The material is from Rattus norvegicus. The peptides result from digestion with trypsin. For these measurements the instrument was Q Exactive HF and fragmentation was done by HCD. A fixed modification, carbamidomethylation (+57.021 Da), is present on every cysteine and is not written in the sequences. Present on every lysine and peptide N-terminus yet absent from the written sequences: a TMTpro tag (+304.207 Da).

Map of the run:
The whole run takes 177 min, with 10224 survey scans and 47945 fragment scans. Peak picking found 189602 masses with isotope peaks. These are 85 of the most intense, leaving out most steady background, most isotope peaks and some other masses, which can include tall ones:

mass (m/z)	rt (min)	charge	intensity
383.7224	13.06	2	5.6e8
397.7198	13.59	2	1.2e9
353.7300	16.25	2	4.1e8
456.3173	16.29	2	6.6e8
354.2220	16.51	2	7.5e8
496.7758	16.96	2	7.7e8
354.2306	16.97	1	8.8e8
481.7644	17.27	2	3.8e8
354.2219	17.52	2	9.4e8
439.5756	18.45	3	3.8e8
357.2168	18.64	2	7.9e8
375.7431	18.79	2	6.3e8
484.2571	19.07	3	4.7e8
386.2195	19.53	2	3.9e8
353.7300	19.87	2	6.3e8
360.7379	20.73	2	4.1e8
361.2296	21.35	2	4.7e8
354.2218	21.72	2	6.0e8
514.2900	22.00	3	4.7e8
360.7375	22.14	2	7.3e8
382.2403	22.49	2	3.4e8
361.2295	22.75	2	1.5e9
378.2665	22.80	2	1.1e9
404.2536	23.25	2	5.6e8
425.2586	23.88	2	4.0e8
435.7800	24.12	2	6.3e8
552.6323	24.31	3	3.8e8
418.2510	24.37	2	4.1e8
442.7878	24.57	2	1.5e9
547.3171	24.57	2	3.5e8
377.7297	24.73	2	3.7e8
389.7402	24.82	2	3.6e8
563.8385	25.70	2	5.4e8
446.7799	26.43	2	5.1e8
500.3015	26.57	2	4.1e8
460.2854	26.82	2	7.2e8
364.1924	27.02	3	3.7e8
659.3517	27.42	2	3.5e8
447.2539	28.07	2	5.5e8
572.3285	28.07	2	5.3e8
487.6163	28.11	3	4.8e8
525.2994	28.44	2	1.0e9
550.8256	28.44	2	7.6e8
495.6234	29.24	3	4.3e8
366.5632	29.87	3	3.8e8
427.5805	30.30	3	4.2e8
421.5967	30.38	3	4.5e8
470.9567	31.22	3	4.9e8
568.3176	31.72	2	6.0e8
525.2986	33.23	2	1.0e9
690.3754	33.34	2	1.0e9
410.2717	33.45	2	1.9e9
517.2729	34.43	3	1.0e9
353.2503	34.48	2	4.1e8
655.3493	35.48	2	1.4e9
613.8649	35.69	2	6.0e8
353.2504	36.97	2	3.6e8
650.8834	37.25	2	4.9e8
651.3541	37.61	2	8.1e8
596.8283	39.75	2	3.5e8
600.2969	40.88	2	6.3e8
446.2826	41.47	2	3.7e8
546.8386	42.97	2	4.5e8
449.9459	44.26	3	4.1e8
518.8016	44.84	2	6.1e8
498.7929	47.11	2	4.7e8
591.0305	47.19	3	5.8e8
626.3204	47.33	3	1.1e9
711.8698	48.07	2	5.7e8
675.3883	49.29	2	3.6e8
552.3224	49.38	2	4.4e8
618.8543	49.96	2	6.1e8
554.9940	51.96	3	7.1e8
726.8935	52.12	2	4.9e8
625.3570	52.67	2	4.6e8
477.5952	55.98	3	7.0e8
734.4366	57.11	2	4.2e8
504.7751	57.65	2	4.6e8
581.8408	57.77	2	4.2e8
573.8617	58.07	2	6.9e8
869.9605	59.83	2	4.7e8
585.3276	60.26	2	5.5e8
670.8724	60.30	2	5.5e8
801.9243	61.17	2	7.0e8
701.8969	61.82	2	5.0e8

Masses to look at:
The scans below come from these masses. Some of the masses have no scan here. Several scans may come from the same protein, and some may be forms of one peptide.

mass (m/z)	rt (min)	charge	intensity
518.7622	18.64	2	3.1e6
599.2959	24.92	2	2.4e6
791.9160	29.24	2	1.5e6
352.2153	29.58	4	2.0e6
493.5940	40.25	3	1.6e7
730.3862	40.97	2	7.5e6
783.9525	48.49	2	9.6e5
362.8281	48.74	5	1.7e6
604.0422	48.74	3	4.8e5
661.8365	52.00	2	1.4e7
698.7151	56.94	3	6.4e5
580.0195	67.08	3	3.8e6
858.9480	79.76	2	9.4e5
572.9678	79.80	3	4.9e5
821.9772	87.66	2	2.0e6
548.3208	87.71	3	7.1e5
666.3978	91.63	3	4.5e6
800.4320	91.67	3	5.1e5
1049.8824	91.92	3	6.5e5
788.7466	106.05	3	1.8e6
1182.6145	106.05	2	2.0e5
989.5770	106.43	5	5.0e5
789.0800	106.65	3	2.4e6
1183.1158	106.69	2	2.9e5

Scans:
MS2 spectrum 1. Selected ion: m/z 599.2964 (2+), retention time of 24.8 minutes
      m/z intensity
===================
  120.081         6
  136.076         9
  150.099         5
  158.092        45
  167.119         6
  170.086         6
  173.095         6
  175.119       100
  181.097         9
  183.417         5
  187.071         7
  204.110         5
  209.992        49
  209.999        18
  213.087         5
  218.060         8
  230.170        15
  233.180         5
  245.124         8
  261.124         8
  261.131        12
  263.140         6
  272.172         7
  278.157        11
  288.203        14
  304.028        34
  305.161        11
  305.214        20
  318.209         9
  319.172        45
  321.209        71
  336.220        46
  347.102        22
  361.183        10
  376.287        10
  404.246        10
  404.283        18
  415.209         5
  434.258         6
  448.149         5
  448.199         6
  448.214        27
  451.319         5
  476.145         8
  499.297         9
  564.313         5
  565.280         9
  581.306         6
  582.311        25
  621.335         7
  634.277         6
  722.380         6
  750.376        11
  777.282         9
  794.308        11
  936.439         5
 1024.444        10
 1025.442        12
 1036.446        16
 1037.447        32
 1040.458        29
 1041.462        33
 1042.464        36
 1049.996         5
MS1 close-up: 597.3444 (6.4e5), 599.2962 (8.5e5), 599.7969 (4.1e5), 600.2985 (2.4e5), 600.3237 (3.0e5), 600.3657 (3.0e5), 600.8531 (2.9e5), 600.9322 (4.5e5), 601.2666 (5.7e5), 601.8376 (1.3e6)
Likeliest peptide: VCGEEGSR - 99%
Marked peaks:
- y1, 175.119
- y3, 319.172
- y4, 448.214
- y6, 634.277
- y7, 794.308
- b1, 404.283
- b2, 564.313
- b3, 621.335
- b4, 750.376
- b6, 936.439
- y1-NH3, 158.092
- y2-NH3, 245.124
- y7-NH3, 777.282
- a1, 376.287
- a4, 722.380
- internal CGE, 347.102
- internal CGEE, 476.145
- whole tag, 305.214

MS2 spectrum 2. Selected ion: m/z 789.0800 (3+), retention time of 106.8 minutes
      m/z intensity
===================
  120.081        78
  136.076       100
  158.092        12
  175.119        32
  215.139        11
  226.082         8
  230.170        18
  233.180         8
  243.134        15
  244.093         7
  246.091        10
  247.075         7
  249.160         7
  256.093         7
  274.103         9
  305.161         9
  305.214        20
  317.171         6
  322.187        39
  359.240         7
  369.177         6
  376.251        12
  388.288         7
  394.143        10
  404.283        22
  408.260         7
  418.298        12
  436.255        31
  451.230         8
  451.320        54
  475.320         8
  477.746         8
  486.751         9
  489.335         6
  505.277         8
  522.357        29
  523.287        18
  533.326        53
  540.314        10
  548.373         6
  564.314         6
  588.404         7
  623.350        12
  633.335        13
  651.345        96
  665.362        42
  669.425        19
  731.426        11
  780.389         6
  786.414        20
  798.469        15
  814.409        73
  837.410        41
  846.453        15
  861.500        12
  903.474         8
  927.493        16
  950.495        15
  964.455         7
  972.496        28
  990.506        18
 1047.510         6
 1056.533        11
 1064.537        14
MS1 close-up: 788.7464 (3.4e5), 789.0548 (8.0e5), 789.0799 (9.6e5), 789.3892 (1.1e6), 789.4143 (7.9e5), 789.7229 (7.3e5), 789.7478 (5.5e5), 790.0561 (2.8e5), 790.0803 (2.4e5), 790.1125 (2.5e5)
Likeliest peptide: VEPTDGSFMDAIEFAK - 99%
Marked peaks:
- y1, 451.320
- y2, 522.357
- y3, 669.425
- y4, 798.469
- b1, 404.283
- b2, 533.326
- b4, 731.426
- b5, 846.453
- b6, 903.474
- b7, 990.506
- b7-H2O, 972.496
- internal TDG-H2O, 256.093
- internal TDG, 274.103
- internal FMD, 394.143
- Imm-F, 120.081
- whole tag, 305.214
Probable second peptide in the scan: MSQYLENMNIGDTIEFR, charge 3, m/z 789.06; its peaks: y1 175.119, y2 322.187, y3 451.230, b2 523.287, y4 564.314, b3 651.345, y5 665.362, y6 780.389, b4 814.409, y7 837.410, b5 927.493, y8 950.495, b6 1056.533, y9 1064.537

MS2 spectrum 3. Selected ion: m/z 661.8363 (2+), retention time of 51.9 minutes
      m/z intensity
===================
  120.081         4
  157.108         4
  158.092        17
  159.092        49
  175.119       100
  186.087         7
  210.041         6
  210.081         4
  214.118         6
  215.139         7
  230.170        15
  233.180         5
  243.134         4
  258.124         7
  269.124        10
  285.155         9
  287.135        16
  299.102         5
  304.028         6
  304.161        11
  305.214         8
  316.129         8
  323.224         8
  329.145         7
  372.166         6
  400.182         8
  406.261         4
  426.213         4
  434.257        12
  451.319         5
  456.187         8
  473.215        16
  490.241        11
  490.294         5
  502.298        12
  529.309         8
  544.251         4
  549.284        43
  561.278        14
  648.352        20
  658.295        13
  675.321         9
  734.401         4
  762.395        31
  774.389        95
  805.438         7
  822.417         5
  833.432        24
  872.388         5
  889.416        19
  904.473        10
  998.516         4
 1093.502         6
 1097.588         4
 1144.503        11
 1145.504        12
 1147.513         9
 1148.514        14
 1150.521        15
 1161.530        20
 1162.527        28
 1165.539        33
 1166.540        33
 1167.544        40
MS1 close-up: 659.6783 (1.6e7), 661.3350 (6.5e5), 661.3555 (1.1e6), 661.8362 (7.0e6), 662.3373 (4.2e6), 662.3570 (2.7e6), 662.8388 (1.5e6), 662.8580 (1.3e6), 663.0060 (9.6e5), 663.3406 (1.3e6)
Likeliest peptide: EDVNAWER - 99%
Marked peaks:
- y1, 175.119
- y2, 304.161
- y3, 490.241
- y4, 561.278
- y5, 675.321
- y6, 774.389
- y7, 889.416
- b1, 434.257
- b2, 549.284
- b3, 648.352
- b4, 762.395
- b5, 833.432
- y1-H2O, 157.108
- y1-NH3, 158.092
- y2-NH3, 287.135
- y3-NH3, 473.215
- y4-NH3, 544.251
- y5-NH3, 658.295
- y7-NH3, 872.388
- a1, 406.261
- a4, 734.401
- a5, 805.438
- internal NA, 186.087
- internal VN, 214.118
- internal AW, 258.124
- internal VNA, 285.155
- internal WE, 316.129
- internal DVN, 329.145
- internal NAW, 372.166
- internal DVNA, 400.182
- Imm-W, 159.092
- whole tag, 305.214

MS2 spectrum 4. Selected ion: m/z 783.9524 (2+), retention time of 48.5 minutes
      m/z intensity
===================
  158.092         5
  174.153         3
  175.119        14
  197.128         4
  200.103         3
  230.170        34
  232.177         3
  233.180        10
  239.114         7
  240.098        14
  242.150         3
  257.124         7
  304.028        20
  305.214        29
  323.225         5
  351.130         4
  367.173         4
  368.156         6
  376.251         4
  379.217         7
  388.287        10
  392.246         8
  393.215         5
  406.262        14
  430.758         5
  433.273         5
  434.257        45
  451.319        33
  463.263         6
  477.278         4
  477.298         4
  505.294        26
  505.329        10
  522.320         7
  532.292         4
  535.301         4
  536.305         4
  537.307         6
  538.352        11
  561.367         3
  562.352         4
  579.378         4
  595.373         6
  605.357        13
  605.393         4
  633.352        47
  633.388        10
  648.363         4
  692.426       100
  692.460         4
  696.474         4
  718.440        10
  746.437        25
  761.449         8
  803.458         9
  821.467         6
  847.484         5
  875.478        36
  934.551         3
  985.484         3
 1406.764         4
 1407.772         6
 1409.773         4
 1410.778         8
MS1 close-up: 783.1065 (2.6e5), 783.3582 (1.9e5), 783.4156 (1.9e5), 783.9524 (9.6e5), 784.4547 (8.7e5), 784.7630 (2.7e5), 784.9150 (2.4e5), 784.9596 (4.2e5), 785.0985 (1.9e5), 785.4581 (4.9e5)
Likeliest peptide: EAQLEPGSK - 99%
Marked peaks:
- y1, 451.319
- y2, 538.352
- y3, 595.373
- y4, 692.426
- y5, 821.467
- y6, 934.551
- b1, 434.257
- b2, 505.294
- b3, 633.352
- b4, 746.437
- b5, 875.478
- y5-H2O, 803.458
- a1, 406.262
- a2, 477.298
- a3, 605.357
- a4, 718.440
- a5, 847.484
- internal AQ, 200.103
- internal QL, 242.150
- whole tag, 305.214

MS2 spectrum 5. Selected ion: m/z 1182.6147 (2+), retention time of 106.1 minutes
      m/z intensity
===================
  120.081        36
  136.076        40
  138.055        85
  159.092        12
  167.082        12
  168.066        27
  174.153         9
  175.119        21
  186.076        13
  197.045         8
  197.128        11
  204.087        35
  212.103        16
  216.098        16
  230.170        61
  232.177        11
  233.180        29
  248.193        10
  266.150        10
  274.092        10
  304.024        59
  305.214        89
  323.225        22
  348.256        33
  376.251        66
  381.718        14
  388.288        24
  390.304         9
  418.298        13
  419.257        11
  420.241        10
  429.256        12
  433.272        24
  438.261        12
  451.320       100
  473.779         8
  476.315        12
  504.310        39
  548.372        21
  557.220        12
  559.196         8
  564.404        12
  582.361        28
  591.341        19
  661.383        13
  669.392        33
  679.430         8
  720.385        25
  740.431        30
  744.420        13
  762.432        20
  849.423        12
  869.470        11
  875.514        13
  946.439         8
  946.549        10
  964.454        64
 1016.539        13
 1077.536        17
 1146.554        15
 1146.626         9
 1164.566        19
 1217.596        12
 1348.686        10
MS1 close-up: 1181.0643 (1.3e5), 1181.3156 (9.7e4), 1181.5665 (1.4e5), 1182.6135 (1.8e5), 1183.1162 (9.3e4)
Likeliest peptide: AQSEEDLSALFEASMK - 99%
Marked peaks:
- y1, 451.320
- y2, 582.361
- y3, 669.392
- y4, 740.431
- y5, 869.470
- y6, 1016.539
- b1, 376.251
- b2, 504.310
- b3, 591.341
- b4, 720.385
- b5, 849.423
- b6, 964.454
- b7, 1077.536
- b8, 1164.566
- b10, 1348.686
- b6-H2O, 946.439
- b8-H2O, 1146.554
- b9-H2O, 1217.596
- a1, 348.256
- a2, 476.315
- internal QS, 216.098
- Imm-F, 120.081
- whole tag, 305.214

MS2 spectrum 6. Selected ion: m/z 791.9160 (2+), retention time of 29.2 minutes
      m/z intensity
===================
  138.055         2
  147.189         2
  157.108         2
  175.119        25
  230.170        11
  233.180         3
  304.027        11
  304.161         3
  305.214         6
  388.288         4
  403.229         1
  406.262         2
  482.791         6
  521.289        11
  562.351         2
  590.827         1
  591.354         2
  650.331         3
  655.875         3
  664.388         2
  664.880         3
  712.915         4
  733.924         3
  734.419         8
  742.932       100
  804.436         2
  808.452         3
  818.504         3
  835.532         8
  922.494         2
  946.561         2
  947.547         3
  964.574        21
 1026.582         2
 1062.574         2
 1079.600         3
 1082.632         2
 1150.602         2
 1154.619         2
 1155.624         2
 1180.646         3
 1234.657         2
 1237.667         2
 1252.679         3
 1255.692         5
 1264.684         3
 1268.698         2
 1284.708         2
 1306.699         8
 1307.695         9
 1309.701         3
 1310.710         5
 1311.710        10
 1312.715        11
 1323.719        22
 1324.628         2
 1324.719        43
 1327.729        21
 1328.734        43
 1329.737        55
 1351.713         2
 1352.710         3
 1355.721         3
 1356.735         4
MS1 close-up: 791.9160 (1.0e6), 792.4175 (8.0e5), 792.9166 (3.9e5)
Likeliest peptide: no confident match

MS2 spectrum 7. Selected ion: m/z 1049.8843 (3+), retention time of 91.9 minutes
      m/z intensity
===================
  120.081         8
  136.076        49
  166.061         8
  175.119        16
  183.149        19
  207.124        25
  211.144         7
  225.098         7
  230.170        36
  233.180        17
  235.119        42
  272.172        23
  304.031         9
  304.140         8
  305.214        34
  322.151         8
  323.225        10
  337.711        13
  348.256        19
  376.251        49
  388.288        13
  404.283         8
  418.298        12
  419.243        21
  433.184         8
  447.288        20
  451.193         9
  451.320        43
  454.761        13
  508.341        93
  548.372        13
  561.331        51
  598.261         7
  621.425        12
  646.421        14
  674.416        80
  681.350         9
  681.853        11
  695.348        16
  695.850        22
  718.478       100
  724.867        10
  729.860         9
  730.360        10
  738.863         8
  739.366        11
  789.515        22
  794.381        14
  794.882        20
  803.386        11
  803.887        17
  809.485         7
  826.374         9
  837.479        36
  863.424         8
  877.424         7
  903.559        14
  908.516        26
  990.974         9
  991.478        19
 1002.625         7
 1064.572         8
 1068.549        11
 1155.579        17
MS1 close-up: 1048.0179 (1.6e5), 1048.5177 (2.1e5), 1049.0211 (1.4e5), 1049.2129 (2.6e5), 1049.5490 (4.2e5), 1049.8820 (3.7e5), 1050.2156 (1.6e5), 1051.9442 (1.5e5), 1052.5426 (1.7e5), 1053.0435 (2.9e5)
Likeliest peptide: AANLYACSPHSEFLDYVNAPIGK via the M+2 peak - 99%
Marked peaks:
- y1, 451.320
- y2, 508.341
- y3, 621.425
- y4, 718.478
- y5, 789.515
- y6, 903.559
- y7, 1002.625
- b1, 376.251
- b2, 447.288
- b3, 561.331
- b4, 674.416
- b5, 837.479
- b6, 908.516
- b7, 1068.549
- b8, 1155.579
- b10++, 695.348
- b11++, 738.863
- b12++, 803.386
- b15++, 990.974
- b11-H2O++, 729.860
- b12-H2O++, 794.381
- a1, 348.256
- a4, 646.421
- a5, 809.485
- internal PI-CO, 183.149
- internal PH-CO, 207.124
- internal PI, 211.144
- internal HS, 225.098
- internal PH, 235.119
- internal SPH-H2O, 304.140
- internal SPH, 322.151
- internal PHSE, 451.193
- internal PHSEF, 598.261
- Imm-F, 120.081
- Imm-Y, 136.076
- whole tag, 305.214
- b10++ isotope, 695.850
- b11-H2O++ isotope, 730.360
- b11++ isotope, 739.366
- b12-H2O++ isotope, 794.882
- b12++ isotope, 803.887
- b15++ isotope, 991.478

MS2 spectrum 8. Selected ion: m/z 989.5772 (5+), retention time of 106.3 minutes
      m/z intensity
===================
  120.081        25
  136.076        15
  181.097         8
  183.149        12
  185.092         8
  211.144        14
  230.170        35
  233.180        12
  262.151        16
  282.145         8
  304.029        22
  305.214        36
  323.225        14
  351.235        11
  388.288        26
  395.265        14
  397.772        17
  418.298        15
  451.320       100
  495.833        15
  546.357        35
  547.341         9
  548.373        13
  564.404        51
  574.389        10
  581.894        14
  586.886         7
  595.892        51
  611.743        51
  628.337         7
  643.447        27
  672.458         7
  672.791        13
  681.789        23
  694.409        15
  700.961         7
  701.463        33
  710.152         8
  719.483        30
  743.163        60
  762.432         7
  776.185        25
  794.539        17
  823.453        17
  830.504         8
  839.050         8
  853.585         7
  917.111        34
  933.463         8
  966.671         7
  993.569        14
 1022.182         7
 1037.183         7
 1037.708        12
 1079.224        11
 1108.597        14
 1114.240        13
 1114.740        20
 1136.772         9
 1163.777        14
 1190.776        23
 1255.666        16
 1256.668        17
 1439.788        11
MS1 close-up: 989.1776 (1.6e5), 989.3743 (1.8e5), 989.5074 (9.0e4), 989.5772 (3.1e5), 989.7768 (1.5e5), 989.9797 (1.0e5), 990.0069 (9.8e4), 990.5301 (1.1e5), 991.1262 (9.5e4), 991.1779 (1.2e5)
Likeliest peptide: GKPVTVPLKPLIAVPTTSGTGSETTGVAIFDYEHLK via the M+3 peak - 99%
Marked peaks:
- y1, 451.320
- y2, 564.404
- y3, 701.463
- y3++, 351.235
- y4, 830.504
- y5, 993.569
- y6, 1108.597
- y7, 1255.666
- y7++, 628.337
- y9, 1439.788
- b2, 794.539
- b2++, 397.772
- b4++, 495.833
- b5++, 546.357
- b6, 1190.776
- b6++, 595.892
- b8++, 700.961
- b9++, 917.111
- b9+++, 611.743
- b11++, 1022.182
- b11+++, 681.789
- b12+++, 719.483
- b13++, 1114.240
- b13+++, 743.163
- b14++, 1163.777
- b14+++, 776.185
- b6-H2O++, 586.886
- internal PL-CO, 183.149
- internal PL, 211.144
- internal PLIA, 395.265
- internal PLK, 643.447
- internal PLKPL, 853.585
- internal PLKPLI, 966.671
- Imm-F, 120.081
- Imm-Y, 136.076
- whole tag, 305.214
- b13++ isotope, 1114.740
- y7 isotope, 1256.668

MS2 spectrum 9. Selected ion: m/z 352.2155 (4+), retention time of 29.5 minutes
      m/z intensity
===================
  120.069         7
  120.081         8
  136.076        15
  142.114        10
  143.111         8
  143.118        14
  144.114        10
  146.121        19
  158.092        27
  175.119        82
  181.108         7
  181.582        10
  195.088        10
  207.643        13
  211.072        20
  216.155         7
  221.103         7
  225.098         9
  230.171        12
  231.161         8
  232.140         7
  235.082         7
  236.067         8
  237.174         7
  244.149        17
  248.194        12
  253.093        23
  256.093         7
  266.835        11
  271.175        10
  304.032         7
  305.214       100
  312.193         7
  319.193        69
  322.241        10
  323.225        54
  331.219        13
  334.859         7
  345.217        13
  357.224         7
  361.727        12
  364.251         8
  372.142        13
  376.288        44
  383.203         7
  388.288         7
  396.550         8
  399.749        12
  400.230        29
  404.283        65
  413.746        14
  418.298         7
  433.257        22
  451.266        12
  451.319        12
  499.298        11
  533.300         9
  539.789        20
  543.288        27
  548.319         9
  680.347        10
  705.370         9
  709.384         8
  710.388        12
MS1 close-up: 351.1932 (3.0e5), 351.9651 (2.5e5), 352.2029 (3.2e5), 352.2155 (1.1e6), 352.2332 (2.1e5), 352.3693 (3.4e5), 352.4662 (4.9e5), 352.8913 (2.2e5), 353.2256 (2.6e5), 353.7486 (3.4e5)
Likeliest peptide: no confident match

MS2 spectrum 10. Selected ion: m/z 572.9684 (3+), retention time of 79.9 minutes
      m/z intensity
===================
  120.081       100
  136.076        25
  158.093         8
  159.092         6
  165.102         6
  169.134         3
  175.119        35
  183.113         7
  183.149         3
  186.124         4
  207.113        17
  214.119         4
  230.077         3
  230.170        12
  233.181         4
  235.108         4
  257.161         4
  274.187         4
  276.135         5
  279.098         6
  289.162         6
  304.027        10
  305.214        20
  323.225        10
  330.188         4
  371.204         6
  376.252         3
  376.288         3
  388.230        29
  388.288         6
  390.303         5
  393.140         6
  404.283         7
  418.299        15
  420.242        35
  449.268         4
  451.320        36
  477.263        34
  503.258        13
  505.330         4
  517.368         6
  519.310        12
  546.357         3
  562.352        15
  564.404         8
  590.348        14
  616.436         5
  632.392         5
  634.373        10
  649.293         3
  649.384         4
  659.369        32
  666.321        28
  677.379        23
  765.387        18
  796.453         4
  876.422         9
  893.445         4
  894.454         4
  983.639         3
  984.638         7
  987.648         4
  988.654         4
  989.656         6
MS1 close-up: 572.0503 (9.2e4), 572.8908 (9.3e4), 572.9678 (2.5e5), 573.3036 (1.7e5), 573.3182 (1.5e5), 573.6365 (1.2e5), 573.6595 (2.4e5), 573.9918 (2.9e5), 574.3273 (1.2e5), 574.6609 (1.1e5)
Likeliest peptide: N[+0.9840]GISFQVYDNVR - 99%
Marked peaks:
- y1, 175.119
- y2, 274.187
- y3, 388.230
- y4, 503.258
- y5, 666.321
- y6, 765.387
- y7, 893.445
- b1, 420.242
- b2, 477.263
- b3, 590.348
- b4, 677.379
- y1-NH3, 158.093
- y2-NH3, 257.161
- y3-NH3, 371.204
- y5-NH3, 649.293
- y7-NH3, 876.422
- b4-H2O, 659.369
- a2, 449.268
- a3, 562.352
- a4, 649.384
- internal NV-CO, 186.124
- internal SF-CO, 207.113
- internal NV, 214.119
- internal DN, 230.077
- internal SF, 235.108
- internal FQ, 276.135
- internal YD, 279.098
- internal YDN, 393.140
- Imm-F, 120.081
- Imm-Y, 136.076
- whole tag, 305.214
- y7 isotope, 894.454

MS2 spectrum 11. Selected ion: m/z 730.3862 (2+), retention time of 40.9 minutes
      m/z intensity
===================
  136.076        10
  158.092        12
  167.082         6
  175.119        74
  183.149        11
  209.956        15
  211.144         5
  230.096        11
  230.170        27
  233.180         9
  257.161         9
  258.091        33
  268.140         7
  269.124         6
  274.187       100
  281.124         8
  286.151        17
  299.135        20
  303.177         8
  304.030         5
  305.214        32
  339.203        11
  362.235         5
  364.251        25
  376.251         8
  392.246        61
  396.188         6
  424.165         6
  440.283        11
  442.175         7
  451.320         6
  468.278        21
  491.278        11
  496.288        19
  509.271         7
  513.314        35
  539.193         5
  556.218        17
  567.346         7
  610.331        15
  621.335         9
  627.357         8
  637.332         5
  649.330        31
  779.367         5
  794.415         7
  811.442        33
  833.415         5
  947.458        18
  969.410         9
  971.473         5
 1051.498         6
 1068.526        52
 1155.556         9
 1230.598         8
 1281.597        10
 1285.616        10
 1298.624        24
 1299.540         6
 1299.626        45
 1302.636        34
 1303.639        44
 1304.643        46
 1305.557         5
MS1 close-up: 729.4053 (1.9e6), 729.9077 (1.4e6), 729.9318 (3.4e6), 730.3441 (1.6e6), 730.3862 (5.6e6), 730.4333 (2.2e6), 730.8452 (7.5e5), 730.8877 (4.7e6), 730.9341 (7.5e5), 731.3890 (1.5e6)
Likeliest peptide: SPCPSNPIQR - 99%
Marked peaks:
- y1, 175.119
- y2, 303.177
- y4, 513.314
- y5, 627.357
- y7, 811.442
- y8, 971.473
- y9, 1068.526
- b1, 392.246
- b3, 649.330
- b5, 833.415
- b6, 947.458
- y1-NH3, 158.092
- y2-NH3, 286.151
- y4-NH3, 496.288
- y5-NH3, 610.331
- y7-NH3, 794.415
- y9-NH3, 1051.498
- a1, 364.251
- a3, 621.335
- internal PSN-H2O, 281.124
- internal PSN, 299.135
- internal PIQ, 339.203
- internal PSNP, 396.188
- internal PCPS, 442.175
- internal PSNPI, 509.271
- internal PCPSN, 556.218
- internal PSNPIQ, 637.332
- whole tag, 305.214

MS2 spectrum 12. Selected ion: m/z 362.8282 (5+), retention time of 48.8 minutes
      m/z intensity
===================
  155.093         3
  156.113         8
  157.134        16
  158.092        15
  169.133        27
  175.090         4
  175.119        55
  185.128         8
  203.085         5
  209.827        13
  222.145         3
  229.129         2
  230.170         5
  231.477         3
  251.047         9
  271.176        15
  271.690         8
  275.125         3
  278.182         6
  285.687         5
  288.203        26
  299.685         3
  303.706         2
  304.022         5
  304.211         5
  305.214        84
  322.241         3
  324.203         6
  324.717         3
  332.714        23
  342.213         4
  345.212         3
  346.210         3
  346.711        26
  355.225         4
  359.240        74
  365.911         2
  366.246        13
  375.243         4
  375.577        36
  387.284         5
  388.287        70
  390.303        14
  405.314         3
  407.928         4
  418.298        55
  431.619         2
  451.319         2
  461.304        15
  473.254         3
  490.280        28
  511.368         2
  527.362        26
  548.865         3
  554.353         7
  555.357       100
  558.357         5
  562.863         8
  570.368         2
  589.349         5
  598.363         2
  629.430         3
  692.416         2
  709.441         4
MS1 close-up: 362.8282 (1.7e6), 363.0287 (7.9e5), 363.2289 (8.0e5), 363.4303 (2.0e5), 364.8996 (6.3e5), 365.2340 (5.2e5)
Likeliest peptide: LHHKPVMALR - 99%
Marked peaks:
- y1, 175.119
- y2, 288.203
- y3, 359.240
- y4, 490.280
- y5, 589.349
- b1, 418.298
- b2, 555.357
- b2++, 278.182
- b3, 692.416
- b3++, 346.711
- b3+++, 231.477
- b4++, 562.863
- b4+++, 375.577
- b5+++, 407.928
- y1-NH3, 158.092
- y2-NH3, 271.176
- y3-NH3, 342.213
- y4-NH3, 473.254
- b4-NH3++, 554.353
- a1, 390.303
- a2, 527.362
- internal AL-CO, 157.134
- internal MA-CO, 175.090
- internal AL, 185.128
- internal MA, 203.085
- internal HH, 275.125
- internal HK, 570.368
- internal KPV, 629.430
- whole tag, 305.214

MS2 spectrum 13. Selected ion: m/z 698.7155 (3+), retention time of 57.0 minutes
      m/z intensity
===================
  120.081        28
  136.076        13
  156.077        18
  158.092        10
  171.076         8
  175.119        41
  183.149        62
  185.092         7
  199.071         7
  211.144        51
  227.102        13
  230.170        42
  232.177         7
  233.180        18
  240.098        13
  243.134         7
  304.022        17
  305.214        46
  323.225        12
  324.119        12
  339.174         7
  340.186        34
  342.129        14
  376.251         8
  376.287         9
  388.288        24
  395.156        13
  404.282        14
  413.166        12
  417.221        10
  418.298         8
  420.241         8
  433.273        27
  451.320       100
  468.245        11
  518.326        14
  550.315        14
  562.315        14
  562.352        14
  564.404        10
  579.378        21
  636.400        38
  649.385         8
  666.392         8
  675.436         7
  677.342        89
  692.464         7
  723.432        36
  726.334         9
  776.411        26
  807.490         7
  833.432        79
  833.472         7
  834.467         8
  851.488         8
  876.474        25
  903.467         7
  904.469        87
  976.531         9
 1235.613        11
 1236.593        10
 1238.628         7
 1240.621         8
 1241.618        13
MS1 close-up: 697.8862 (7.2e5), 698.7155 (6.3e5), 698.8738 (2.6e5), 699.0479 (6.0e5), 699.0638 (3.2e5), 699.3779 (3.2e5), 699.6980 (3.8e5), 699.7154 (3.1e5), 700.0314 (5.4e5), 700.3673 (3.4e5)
Likeliest peptide: QEDVGAPLEQSGQK - 99%
Marked peaks:
- y1, 451.320
- y2, 579.378
- y3, 636.400
- y4, 723.432
- y5, 851.488
- b1, 433.273
- b2, 562.315
- b3, 677.342
- b4, 776.411
- b5, 833.432
- b6, 904.469
- y2-NH3, 562.352
- y5-H2O, 833.472
- y5-NH3, 834.467
- a6, 876.474
- internal PL-CO, 183.149
- internal PL, 211.144
- internal LE, 243.134
- internal PLE, 340.186
- internal PLEQ, 468.245
- whole tag, 305.214

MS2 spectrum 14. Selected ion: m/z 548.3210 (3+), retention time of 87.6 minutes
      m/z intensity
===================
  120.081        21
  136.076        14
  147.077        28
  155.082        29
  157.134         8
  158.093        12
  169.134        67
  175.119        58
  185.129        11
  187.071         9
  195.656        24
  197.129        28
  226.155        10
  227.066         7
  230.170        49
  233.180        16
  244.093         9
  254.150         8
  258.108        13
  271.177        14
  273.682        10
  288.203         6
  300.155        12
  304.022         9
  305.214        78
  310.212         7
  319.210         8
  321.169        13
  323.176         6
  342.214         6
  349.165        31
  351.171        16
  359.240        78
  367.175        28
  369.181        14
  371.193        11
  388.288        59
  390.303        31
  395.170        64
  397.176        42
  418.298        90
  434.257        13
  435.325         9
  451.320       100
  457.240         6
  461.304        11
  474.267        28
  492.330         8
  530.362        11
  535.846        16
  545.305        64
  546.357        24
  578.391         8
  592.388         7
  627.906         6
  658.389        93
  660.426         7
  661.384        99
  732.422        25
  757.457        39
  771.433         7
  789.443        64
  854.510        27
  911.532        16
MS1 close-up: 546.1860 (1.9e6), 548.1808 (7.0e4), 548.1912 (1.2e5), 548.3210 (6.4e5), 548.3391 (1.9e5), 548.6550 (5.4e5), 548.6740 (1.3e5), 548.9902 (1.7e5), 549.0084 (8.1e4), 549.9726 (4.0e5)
Likeliest peptide: IQDAGPVLADALR - 99%
Marked peaks:
- y1, 175.119
- y2, 288.203
- y3, 359.240
- y4, 474.267
- y5, 545.305
- y6, 658.389
- y7, 757.457
- y8, 854.510
- y9, 911.532
- b1, 418.298
- b2, 546.357
- b3, 661.384
- b4, 732.422
- b5, 789.443
- y1-NH3, 158.093
- y2-NH3, 271.177
- y3-NH3, 342.214
- y4-NH3, 457.240
- b5-H2O, 771.433
- a1, 390.303
- internal GP, 155.082
- internal LA-CO, 157.134
- internal PV-CO, 169.134
- internal LA, 185.129
- internal DA, 187.071
- internal PV, 197.129
- internal QD, 244.093
- internal GPV, 254.150
- internal ADA, 258.108
- internal LAD, 300.155
- internal PVL, 310.212
- internal LADA, 371.193
- whole tag, 305.214

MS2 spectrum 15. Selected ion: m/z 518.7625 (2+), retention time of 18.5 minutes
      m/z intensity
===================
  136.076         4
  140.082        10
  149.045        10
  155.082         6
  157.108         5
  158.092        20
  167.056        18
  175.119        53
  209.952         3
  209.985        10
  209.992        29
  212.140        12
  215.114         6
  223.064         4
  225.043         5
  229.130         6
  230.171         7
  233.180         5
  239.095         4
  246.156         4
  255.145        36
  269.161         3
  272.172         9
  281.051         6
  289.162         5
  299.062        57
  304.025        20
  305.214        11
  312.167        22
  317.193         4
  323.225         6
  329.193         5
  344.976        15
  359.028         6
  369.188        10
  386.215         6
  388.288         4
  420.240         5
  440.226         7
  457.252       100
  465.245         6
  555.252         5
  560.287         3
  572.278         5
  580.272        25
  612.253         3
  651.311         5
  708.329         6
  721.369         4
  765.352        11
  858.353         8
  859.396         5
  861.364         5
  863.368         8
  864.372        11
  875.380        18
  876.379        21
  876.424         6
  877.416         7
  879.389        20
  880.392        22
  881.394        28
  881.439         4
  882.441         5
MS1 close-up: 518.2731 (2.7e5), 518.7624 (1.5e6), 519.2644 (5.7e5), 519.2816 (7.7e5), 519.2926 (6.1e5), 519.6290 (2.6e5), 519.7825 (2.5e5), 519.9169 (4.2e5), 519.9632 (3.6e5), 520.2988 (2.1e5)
Likeliest peptide: CDAGGPR - 99%
Marked peaks:
- y1, 175.119
- y2, 272.172
- y3, 329.193
- y4, 386.215
- y5, 457.252
- y5++, 229.130
- y6, 572.278
- b1, 465.245
- b2, 580.272
- b3, 651.311
- b4, 708.329
- b5, 765.352
- y1-H2O, 157.108
- y1-NH3, 158.092
- y2-NH3, 255.145
- y3-NH3, 312.167
- y4-NH3, 369.188
- y5-NH3, 440.226
- y6-NH3, 555.252
- internal GP, 155.082
- whole tag, 305.214

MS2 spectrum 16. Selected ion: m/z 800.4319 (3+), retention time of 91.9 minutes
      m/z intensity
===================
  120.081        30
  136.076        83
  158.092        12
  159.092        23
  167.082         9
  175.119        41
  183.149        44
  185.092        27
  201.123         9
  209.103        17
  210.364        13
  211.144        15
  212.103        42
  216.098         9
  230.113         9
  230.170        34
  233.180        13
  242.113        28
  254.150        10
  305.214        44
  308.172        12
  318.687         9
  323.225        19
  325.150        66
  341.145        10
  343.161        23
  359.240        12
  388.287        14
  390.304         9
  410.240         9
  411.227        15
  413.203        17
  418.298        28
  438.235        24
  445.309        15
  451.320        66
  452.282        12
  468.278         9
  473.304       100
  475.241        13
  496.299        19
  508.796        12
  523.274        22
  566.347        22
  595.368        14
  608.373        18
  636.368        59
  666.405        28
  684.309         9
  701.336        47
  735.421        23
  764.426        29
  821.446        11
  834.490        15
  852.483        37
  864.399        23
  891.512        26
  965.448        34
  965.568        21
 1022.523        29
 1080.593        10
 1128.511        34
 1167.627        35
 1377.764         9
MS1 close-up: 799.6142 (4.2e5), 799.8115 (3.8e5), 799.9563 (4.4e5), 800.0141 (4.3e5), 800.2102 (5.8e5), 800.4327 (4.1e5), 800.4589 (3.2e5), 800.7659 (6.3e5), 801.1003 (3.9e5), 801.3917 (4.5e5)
Likeliest peptide: PAYQGSNPISDIWAVHALR - 99%
Marked peaks:
- y1, 175.119
- y3, 359.240
- y4, 496.299
- y5, 595.368
- y6, 666.405
- y7, 852.483
- y8, 965.568
- y9, 1080.593
- y10, 1167.627
- y12, 1377.764
- b2, 473.304
- b3, 636.368
- b4, 764.426
- b5, 821.446
- b7, 1022.523
- y1-NH3, 158.092
- a2, 445.309
- a3, 608.373
- internal AVH, 308.172
- internal PISD, 413.203
- Imm-Y, 136.076
- Imm-W, 159.092
- whole tag, 305.214

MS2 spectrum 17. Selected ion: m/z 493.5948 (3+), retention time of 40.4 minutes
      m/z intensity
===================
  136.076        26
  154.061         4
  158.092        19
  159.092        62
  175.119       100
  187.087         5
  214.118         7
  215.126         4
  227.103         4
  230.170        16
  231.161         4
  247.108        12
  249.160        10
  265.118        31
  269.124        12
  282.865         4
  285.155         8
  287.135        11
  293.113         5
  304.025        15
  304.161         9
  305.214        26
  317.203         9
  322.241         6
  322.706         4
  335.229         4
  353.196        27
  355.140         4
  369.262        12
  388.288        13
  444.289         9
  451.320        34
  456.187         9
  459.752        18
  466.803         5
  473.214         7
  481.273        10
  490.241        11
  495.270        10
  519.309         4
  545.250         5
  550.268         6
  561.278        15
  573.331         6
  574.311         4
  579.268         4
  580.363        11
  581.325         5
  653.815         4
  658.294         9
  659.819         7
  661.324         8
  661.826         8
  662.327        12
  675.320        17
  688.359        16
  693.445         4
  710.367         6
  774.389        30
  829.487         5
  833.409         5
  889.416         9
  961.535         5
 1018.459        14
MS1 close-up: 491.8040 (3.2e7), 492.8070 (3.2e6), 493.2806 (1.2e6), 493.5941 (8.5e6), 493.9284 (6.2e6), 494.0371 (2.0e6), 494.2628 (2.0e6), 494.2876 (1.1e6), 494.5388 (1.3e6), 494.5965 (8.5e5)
Relative to scan 3, this peptide measures about 156.10 Da heavier. Shared peaks include that scan's y1, y2, y3, y4, y5, y6 and y7.
Likeliest peptide: REDVNAWER - 99%
Marked peaks:
- y1, 175.119
- y2, 304.161
- y3, 490.241
- y4, 561.278
- y5, 675.320
- y6, 774.389
- y7, 889.416
- y8, 1018.459
- b1++, 231.161
- b3++, 353.196
- b5++, 459.752
- b6++, 495.270
- y1-NH3, 158.092
- y2-NH3, 287.135
- y3-NH3, 473.214
- y5-NH3, 658.294
- b2-NH3, 573.331
- b3-NH3, 688.359
- internal VN, 214.118
- internal VNA, 285.155
- Imm-W, 159.092
- whole tag, 305.214

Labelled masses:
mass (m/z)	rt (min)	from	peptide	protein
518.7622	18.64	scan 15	CDAGGPR	THUMP domain containing 1 (A0ABK0LET2)
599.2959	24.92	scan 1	VCGEEGSR	Epidermal growth factor receptor kinase substrate 8-like protein 2 (A6HXU8)
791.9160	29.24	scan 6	unknown	-
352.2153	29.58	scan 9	unknown	-
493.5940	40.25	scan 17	REDVNAWER	Aass
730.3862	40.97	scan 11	SPCPSNPIQR	Adhfe1
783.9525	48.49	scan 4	EAQLEPGSK	THUMP domain containing 1 (A0ABK0LET2)
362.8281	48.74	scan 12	LHHKPVMALR	Aass
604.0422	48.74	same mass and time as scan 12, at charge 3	LHHKPVMALR	Aass
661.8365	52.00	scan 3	EDVNAWER	Aass
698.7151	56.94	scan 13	QEDVGAPLEQSGQK	Epidermal growth factor receptor kinase substrate 8-like protein 2 (A6HXU8)
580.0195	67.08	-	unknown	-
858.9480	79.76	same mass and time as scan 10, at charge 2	N[+0.9840]GISFQVYDNVR	Adhfe1
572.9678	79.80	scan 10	N[+0.9840]GISFQVYDNVR	Adhfe1
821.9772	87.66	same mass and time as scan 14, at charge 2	IQDAGPVLADALR	Adhfe1
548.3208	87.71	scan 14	IQDAGPVLADALR	Adhfe1
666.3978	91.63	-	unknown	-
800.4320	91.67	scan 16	PAYQGSNPISDIWAVHALR	Adhfe1
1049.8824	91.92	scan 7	AANLYACSPHSEFLDYVNAPIGK via the M+2 peak	Adhfe1
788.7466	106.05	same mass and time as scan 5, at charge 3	AQSEEDLSALFEASMK	Adhfe1
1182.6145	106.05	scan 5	AQSEEDLSALFEASMK	Adhfe1
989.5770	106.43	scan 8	GKPVTVPLKPLIAVPTTSGTGSETTGVAIFDYEHLK via the M+3 peak	Adhfe1
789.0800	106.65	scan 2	VEPTDGSFMDAIEFAK	Adhfe1
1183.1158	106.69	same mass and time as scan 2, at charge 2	VEPTDGSFMDAIEFAK	Adhfe1

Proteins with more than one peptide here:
- Scans 1 and 13: 2 peptides of Epidermal growth factor receptor kinase substrate 8-like protein 2 (Eps8l2_predicted, A6HXU8). These scans cover residues 568-581 and 686-693 of its 743 residues.
- Scans 2, 5, 7, 8, 10, 11, 14 and 16: 8 peptides of Hydroxyacid-oxoacid transhydrogenase, mitochondrial (Adhfe1, Q4QQW3). These scans cover residues 100-127, 148-206, 260-288, 396-408 and 450-465 of its 467 residues.
- Scans 3, 12 and 17: 3 peptides of Alpha-aminoadipic semialdehyde synthase, mitochondrial (Aass, A2VCW9). These scans cover residues 20-38 of its 926 residues.
- Scans 4 and 15: 2 peptides of THUMP domain containing 1 (AABR07005588.1, A0ABK0LET2). These scans cover residues 31-37 and 285-293 of its 354 residues.